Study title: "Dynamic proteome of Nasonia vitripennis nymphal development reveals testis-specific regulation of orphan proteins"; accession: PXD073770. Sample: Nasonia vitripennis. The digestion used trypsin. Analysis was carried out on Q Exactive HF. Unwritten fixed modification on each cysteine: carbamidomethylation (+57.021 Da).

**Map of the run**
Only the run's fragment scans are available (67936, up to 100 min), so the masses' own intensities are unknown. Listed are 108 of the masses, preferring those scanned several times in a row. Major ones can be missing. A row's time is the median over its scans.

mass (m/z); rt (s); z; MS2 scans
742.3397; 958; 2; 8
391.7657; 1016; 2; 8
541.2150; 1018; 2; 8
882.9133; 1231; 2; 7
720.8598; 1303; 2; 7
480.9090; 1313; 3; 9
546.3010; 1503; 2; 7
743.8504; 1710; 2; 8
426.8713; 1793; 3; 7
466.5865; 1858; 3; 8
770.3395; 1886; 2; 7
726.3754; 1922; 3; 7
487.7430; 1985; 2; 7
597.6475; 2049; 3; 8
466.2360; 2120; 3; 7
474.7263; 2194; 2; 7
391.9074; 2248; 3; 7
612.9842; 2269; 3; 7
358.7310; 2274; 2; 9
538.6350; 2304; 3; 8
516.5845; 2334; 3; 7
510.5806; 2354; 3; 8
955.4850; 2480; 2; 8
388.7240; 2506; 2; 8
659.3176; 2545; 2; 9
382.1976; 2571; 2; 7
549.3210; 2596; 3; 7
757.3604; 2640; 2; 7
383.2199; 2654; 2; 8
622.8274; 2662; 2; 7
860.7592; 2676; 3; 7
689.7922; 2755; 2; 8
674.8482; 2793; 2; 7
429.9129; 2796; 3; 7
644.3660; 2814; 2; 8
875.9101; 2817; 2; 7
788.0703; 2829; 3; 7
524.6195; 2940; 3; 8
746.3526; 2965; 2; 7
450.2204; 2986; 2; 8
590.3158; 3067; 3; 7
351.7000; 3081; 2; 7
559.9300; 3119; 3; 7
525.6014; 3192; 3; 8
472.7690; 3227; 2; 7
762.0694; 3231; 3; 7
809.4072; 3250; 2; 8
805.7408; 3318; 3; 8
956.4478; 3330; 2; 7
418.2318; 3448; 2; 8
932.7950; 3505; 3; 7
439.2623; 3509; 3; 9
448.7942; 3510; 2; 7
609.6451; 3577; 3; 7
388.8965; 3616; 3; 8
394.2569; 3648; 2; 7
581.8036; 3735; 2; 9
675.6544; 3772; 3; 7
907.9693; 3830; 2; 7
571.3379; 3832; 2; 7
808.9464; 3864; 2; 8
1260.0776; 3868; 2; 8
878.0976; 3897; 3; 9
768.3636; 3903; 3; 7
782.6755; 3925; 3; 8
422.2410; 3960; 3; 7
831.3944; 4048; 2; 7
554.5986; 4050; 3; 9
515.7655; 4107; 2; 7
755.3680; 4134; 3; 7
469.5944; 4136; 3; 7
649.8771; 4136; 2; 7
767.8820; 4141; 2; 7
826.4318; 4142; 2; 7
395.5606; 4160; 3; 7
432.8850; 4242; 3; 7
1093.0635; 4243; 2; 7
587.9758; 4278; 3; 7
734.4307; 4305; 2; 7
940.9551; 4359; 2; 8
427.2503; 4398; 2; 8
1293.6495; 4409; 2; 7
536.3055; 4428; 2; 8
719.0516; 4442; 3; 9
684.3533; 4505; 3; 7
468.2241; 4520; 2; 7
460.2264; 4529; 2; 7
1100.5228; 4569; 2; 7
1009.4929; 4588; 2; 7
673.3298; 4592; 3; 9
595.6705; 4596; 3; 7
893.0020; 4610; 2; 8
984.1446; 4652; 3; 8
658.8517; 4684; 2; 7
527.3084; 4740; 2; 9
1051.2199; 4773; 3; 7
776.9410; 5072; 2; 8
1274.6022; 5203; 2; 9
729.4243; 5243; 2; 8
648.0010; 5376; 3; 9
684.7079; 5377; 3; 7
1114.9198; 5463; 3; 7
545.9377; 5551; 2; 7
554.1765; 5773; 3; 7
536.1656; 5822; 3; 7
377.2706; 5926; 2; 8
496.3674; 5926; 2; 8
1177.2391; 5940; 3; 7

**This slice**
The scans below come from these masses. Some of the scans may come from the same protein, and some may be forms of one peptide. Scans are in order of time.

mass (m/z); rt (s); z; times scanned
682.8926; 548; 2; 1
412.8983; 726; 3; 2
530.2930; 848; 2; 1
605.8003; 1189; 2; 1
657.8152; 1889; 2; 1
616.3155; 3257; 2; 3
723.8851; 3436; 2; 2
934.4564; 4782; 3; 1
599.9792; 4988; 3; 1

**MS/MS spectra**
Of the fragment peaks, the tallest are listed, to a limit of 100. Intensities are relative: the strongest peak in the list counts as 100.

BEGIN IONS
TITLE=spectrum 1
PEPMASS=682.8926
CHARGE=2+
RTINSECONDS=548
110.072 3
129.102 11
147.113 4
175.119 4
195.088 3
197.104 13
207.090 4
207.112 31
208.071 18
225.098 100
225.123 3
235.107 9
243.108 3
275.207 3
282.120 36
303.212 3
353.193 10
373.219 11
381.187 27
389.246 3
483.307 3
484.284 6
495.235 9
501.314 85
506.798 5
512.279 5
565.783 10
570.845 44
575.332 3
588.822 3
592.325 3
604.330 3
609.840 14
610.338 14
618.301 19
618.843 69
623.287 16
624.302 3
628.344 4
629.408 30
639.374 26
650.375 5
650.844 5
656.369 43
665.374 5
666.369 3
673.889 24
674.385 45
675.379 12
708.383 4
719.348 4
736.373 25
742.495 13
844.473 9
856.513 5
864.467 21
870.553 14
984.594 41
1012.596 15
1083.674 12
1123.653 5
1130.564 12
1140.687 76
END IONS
Marked peaks: 147.113 (y1); 303.212 (y2); 501.314 (y4); 629.408 (y5); 742.495 (y6); 870.553 (y7); 984.594 (y8); 1083.674 (y9); 1140.687 (y10); 570.845 (y10++); 639.374 (y11++); 225.098 (b2); 282.120 (b3); 381.187 (b4); 495.235 (b5); 623.287 (b6); 736.373 (b7); 864.467 (b8); 609.840 (b11++); 129.102 (y1-H2O); 483.307 (y4-H2O); 484.284 (y4-NH3); 1123.653 (y10-NH3); 207.090 (b2-H2O); 719.348 (b7-NH3); 197.104 (a2); 353.193 (a4); 708.383 (a7); 673.889 (p-H2O++); 674.385 (p-NH3++); 195.088 (int HG); 243.108 (int NQ); 110.072 (immonium H); 610.338 (b11++ 13C)
Putative peptide: SHGVNQLKPTRK [0.99]

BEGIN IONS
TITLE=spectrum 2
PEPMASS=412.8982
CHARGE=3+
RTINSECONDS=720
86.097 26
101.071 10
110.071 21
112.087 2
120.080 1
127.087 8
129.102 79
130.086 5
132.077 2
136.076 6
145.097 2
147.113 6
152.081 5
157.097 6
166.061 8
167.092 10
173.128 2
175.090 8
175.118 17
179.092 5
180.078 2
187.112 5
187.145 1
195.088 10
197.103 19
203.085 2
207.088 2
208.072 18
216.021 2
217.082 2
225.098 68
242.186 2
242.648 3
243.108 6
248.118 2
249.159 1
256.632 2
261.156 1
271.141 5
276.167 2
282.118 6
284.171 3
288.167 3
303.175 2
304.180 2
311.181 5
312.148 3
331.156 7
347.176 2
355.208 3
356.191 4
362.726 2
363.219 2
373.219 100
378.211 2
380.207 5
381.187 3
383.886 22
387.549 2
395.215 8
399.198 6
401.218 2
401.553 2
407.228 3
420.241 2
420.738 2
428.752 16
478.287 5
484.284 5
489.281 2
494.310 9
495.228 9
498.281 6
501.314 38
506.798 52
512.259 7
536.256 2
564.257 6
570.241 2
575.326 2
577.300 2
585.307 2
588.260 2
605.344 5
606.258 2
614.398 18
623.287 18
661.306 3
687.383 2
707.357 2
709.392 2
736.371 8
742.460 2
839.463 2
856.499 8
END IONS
Relative to scan 1, this peptide measures about 128.10 Da lighter. Shared peaks include scan 1's b2, b3, b4, b5, b6 and b7. Shifted by that mass: scan 1's y2 to 175.118 (y1 here), y4 to 373.219 (y3 here), y5 to 501.314 (y4 here), y6 to 614.398 (y5 here), y7 to 742.460 (y6 here).
Marked peaks: 175.118 (y1); 276.167 (y2); 373.219 (y3); 187.112 (y3++); 501.314 (y4); 614.398 (y5); 742.460 (y6); 856.499 (y7); 428.752 (y7++); 478.287 (y8++); 506.798 (y9++); 575.326 (y10++); 383.886 (y10+++); 225.098 (b2); 282.118 (b3); 381.187 (b4); 495.228 (b5); 248.118 (b5++); 623.287 (b6); 312.148 (b6++); 736.371 (b7); 355.208 (y3-H2O); 356.191 (y3-NH3); 484.284 (y4-NH3); 242.648 (y4-NH3++); 362.726 (y6-H2O++); 363.219 (y6-NH3++); 420.241 (y7-NH3++); 498.281 (y9-NH3++); 207.088 (b2-H2O); 606.258 (b6-NH3); 197.103 (a2); 129.102 (int GV-CO); 157.097 (int GV); 167.092 (int HG-CO); 195.088 (int HG); 242.186 (int LK); 243.108 (int NQ); 271.141 (int GVN); 399.198 (int GVNQ); 86.097 (immonium L/I); 101.071 (immonium Q); 110.071 (immonium H); 112.087 (immonium R-NH3)
Putative peptide: SHGVNQLKPTR [0.99]

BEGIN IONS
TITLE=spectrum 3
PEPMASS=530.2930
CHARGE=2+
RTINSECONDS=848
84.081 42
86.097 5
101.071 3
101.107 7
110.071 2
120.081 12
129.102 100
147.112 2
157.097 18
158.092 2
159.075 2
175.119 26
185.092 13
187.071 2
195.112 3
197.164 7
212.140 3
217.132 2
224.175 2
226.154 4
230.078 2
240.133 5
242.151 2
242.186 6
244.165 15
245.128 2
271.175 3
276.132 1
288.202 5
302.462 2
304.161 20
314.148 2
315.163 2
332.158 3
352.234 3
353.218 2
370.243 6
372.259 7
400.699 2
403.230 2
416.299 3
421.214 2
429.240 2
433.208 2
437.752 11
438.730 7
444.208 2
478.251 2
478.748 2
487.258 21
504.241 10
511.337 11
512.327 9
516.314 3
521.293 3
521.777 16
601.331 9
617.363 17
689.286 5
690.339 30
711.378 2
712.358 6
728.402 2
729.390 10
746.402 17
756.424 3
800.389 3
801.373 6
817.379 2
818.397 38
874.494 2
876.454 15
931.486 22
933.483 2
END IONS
Marked peaks: 175.119 (y1); 304.161 (y2); 433.208 (y3); 504.241 (y4); 690.339 (y6); 818.397 (y7); 931.486 (y8); 242.186 (b2); 370.243 (b3); 756.424 (b7); 158.092 (y1-NH3); 800.389 (y7-H2O); 801.373 (y7-NH3); 400.699 (y7-H2O++); 224.175 (b2-H2O); 352.234 (b3-H2O); 353.218 (b3-NH3); 101.107 (a1); 521.293 (p-H2O++); 521.777 (p-NH3++); 84.081 (immonium K-NH3); 86.097 (immonium L/I); 101.071 (immonium Q)
Putative peptide: KLQSVAEER [0.99]
Probably mixed in: SPFQNDKPK (2+), giving 147.112 (y1); 185.092 (b2); 244.165 (y2); 332.158 (b3); 372.259 (y3); 601.331 (y5); 689.286 (b6); 729.390 (y6); 817.379 (b7); 876.454 (y7)

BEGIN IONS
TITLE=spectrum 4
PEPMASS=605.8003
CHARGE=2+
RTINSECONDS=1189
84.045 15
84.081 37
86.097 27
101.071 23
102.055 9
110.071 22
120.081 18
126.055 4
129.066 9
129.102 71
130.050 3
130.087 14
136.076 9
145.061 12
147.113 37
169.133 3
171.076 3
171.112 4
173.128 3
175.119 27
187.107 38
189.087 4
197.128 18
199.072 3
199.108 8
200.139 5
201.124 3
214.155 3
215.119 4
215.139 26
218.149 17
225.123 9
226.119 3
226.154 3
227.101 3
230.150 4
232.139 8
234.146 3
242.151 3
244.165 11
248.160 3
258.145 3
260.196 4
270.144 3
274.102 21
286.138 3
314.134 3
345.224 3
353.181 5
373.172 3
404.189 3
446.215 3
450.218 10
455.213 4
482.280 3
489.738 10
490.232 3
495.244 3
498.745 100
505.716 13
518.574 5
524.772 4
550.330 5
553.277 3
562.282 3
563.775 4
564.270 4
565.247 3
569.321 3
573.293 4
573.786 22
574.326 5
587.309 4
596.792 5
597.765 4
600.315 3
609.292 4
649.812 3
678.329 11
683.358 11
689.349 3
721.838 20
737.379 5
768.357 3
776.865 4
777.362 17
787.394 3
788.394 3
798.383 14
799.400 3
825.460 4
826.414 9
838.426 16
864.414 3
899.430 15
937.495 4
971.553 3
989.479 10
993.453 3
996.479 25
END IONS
Marked peaks: 147.113 (y1); 218.149 (y2); 609.292 (y5); 737.379 (y6); 838.426 (y7); 937.495 (y8); 562.282 (y10++); 145.061 (b2); 274.102 (b3); 373.172 (b4); 864.414 (b8); 993.453 (b9); 129.102 (y1-H2O); 130.087 (y1-NH3); 200.139 (y2-H2O); 201.124 (y2-NH3); 524.772 (y9-H2O++); 553.277 (y10-H2O++); 596.792 (p-H2O++); 84.045 (immonium E-H2O); 84.081 (immonium K-NH3); 102.055 (immonium E); 120.081 (immonium F)
Putative peptide: SGEVTKFDEAK [0.99]
Probably mixed in: DVPTDNSHIGR (2+), giving 175.119 (y1); 232.139 (y2); 345.224 (y3); 482.280 (y4); 683.358 (y6); 798.383 (y7); 899.430 (y8); 996.479 (y9)

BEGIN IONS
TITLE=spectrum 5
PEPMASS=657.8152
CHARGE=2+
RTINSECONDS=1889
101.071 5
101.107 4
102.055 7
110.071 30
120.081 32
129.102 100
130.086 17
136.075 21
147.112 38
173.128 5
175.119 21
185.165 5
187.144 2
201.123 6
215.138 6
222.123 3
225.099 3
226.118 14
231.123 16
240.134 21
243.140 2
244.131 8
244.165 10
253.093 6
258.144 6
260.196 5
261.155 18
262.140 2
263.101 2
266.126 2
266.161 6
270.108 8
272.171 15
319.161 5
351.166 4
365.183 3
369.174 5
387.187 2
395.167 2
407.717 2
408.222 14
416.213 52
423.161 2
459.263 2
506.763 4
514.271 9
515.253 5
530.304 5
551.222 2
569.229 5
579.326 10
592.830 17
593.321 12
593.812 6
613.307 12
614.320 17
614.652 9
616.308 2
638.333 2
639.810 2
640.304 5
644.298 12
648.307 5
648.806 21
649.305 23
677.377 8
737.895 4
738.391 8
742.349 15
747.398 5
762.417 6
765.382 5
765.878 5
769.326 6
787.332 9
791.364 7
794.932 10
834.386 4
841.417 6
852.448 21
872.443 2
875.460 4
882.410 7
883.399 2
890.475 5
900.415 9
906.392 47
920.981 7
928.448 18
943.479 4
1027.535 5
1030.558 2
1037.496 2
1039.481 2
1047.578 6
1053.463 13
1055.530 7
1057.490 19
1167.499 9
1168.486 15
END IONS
Marked peaks: 175.119 (y1); 613.307 (y5); 742.349 (y6); 841.417 (y7); 928.448 (y8); 1057.490 (y9); 258.144 (b2); 387.187 (b3); 1039.481 (y9-H2O); 240.134 (b2-H2O); 369.174 (b3-H2O); 102.055 (a1); 648.806 (p-H2O++); 649.305 (p-NH3++); 101.107 (immonium K); 120.081 (immonium F); 136.075 (immonium Y)
Putative peptide: EKESVEGFYAR [0.90] / RATGEEFDFNK isolated at M+1 [0.05]

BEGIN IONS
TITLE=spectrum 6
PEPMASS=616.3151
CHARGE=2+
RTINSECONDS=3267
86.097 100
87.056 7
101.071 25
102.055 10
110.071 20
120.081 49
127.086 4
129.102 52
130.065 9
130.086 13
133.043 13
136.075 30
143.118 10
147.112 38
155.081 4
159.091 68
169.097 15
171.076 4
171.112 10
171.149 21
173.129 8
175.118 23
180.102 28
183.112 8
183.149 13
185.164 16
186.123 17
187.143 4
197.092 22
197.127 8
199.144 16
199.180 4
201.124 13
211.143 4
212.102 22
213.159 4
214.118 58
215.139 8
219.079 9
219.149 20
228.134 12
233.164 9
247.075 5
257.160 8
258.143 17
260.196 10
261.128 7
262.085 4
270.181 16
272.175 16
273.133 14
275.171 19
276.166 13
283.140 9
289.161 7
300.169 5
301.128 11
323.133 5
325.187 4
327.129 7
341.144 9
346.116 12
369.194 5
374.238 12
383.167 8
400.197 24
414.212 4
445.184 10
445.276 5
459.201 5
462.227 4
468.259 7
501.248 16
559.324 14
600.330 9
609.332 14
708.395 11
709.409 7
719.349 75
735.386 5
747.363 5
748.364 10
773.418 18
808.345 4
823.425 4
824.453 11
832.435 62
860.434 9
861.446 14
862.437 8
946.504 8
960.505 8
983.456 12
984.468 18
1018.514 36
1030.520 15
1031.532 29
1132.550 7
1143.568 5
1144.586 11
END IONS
Marked peaks: 147.112 (y1); 275.171 (y2); 374.238 (y3); 445.276 (y4); 559.324 (y5); 719.349 (y6); 832.435 (y7); 1018.514 (y8); 1132.550 (y9); 214.118 (b2); 400.197 (b3); 129.102 (y1-H2O); 130.086 (y1-NH3); 257.160 (y2-H2O); 258.143 (y2-NH3); 501.248 (y8-NH3++); 197.092 (b2-NH3); 383.167 (b3-NH3); 186.123 (a2); 346.116 (int CNA); 414.212 (int NWL); 445.184 (int CNAV); 459.201 (int LCNA); 86.097 (immonium L/I); 87.056 (immonium N); 101.071 (immonium Q); 133.043 (immonium C(cam)); 159.091 (immonium W)
Putative peptide: VNWLCNAVQK [0.99]

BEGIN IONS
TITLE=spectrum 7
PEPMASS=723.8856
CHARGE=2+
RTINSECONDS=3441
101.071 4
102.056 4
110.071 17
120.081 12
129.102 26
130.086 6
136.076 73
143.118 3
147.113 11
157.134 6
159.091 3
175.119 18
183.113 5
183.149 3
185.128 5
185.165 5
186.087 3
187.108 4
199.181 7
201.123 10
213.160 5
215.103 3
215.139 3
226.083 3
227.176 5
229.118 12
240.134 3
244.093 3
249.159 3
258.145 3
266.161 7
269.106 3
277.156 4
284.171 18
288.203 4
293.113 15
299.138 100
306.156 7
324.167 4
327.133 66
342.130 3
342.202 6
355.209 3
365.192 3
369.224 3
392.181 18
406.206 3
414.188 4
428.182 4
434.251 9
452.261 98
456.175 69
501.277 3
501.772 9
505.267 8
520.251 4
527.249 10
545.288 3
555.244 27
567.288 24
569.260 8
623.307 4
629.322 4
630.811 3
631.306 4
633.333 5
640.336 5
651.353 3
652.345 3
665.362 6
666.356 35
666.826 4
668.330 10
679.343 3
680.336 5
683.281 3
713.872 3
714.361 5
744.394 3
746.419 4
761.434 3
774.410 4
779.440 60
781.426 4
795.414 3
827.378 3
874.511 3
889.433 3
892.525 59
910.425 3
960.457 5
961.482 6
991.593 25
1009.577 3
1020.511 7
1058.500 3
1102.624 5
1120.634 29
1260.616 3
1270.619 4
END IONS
Marked peaks: 147.113 (y1); 284.171 (y2); 355.209 (y3); 452.261 (y4); 567.288 (y5); 666.356 (y6); 779.440 (y7); 892.525 (y8); 991.593 (y9); 1120.634 (y10); 327.133 (b2); 456.175 (b3); 555.244 (b4); 668.330 (b5); 129.102 (y1-H2O); 130.086 (y1-NH3); 266.161 (y2-H2O); 434.251 (y4-H2O); 761.434 (y7-H2O); 874.511 (y8-H2O); 1102.624 (y10-H2O); 299.138 (a2); 428.182 (a3); 527.249 (a4); 640.336 (a5); 185.165 (int VI-CO); 187.108 (int VD-CO); 199.181 (int IL-CO); 201.123 (int EV-CO); 213.160 (int VI); 215.103 (int VD); 227.176 (int IL); 229.118 (int EV); 293.113 (int YE); 306.156 (int PAH); 342.202 (int EVI); 392.181 (int YEV); 505.267 (int YEVI); 102.056 (immonium E); 110.071 (immonium H); 136.076 (immonium Y)
Putative peptide: YYEVILVDPAHK [0.99]

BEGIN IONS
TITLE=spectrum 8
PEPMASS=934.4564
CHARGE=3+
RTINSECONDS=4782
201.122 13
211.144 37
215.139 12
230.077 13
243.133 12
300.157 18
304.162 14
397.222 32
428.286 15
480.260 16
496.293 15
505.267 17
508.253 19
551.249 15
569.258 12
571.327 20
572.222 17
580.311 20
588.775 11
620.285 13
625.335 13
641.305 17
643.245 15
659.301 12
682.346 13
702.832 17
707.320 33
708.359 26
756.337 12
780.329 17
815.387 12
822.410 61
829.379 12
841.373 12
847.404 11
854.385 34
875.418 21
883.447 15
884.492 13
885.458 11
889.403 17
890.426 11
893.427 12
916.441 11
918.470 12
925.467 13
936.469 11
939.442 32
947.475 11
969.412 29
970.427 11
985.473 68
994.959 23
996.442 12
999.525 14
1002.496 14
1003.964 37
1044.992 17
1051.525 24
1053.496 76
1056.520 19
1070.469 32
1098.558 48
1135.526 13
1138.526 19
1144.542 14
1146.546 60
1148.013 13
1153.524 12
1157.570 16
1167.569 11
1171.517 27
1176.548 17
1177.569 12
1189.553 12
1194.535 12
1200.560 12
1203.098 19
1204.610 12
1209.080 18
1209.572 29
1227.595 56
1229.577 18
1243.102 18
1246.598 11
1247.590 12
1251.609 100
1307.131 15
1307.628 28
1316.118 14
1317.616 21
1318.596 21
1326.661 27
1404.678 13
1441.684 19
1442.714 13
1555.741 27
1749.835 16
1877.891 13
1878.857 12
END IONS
Marked peaks: 304.162 (y2); 580.311 (y4); 708.359 (y5); 822.410 (y6); 985.473 (y7); 1098.558 (y8); 1227.595 (y9); 1326.661 (y10); 1441.684 (y11); 1555.741 (y12); 1749.835 (y14); 875.418 (y14++); 1877.891 (y16); 939.442 (y16++); 1003.964 (y17++); 1053.496 (y18++); 1146.546 (y19++); 1203.098 (y20++); 1251.609 (y21++); 1316.118 (y22++); 300.157 (b3); 1246.598 (b12); 1209.572 (y9-H2O); 994.959 (y17-H2O++); 1044.992 (y18-NH3++); 1243.102 (y21-NH3++); 1307.131 (y22-H2O++); 1307.628 (y22-NH3++); 211.144 (int PL); 215.139 (int EL-CO); 230.077 (int ND); 243.133 (int EL); 397.222 (int PLW); 496.293 (int PLWV); 505.267 (int VELY); 625.335 (int PLWVE)
Putative peptide: AVEPLWVEGAGHNDVELYNQYLER [0.99]

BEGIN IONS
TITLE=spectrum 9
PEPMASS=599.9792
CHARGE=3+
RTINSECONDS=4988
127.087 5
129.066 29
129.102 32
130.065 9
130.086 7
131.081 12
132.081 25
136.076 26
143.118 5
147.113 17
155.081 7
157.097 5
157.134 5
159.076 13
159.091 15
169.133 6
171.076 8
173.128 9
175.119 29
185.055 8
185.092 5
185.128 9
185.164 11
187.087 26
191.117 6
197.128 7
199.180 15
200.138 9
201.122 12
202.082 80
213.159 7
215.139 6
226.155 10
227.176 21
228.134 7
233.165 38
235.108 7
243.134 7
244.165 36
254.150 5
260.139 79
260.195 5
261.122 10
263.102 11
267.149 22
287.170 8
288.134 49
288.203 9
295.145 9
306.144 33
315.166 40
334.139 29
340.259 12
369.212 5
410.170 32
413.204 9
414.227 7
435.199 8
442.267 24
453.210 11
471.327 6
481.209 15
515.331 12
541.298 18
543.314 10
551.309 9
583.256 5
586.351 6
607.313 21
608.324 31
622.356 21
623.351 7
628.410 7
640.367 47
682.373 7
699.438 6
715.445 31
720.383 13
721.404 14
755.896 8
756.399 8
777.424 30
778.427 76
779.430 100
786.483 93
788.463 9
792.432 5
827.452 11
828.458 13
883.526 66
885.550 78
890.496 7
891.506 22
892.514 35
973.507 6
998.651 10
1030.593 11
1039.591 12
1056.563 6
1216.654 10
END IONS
Marked peaks: 147.113 (y1); 244.165 (y2); 471.327 (y4); 586.351 (y5); 699.438 (y6); 786.483 (y7); 883.526 (y8); 442.267 (y8++); 1030.593 (y9); 551.309 (y10++); 1216.654 (y11); 682.373 (y12++); 755.896 (y13++); 288.134 (b2); 435.199 (b3); 129.102 (y1-H2O); 130.086 (y1-NH3); 226.155 (y2-H2O); 260.139 (a2); 334.139 (int FDA); 410.170 (int FFD); 413.204 (int PSID); 481.209 (int FFDA); 541.298 (int PSIDK); 640.367 (int PSIDKV); 159.091 (immonium W); 756.399 (y13++ 13C)
Putative peptide: TWFFDAFPSIDKVPK [0.99]

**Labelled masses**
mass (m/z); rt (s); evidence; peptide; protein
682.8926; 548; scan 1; SHGVNQLKPTRK; Ribosomal protein L15 (A0A7M7R3L3)
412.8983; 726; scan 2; SHGVNQLKPTR; Ribosomal protein L15 (A0A7M7R3L3)
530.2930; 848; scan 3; KLQSVAEER; Ribosomal protein L15 (A0A7M7R3L3)
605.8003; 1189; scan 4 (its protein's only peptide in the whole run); SGEVTKFDEAK; UPF3 domain-containing protein (A0A7M7IUC1) (rests on one peptide)
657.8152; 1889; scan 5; EKESVEGFYAR; palmitoyl-protein hydrolase (A0A7M7G5F0)
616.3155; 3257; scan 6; VNWLCNAVQK; Ribosomal protein L15 (A0A7M7R3L3)
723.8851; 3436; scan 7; YYEVILVDPAHK; Ribosomal protein L15 (A0A7M7R3L3)
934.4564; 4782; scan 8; AVEPLWVEGAGHNDVELYNQYLER; palmitoyl-protein hydrolase (A0A7M7G5F0)
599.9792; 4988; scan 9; TWFFDAFPSIDKVPK; palmitoyl-protein hydrolase (A0A7M7G5F0)

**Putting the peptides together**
- Scans 1, 2, 3, 6 and 7: 5 peptides of Ribosomal protein L15 (100115408, A0A7M7R3L3). These scans cover residues 86-105, 129-140 and 148-157 of its 204 residues.
- Scans 5, 8 and 9: 3 peptides of palmitoyl-protein hydrolase (A0A7M7G5F0). These scans cover residues 62-72, 208-222 and 253-276 of its 287 residues.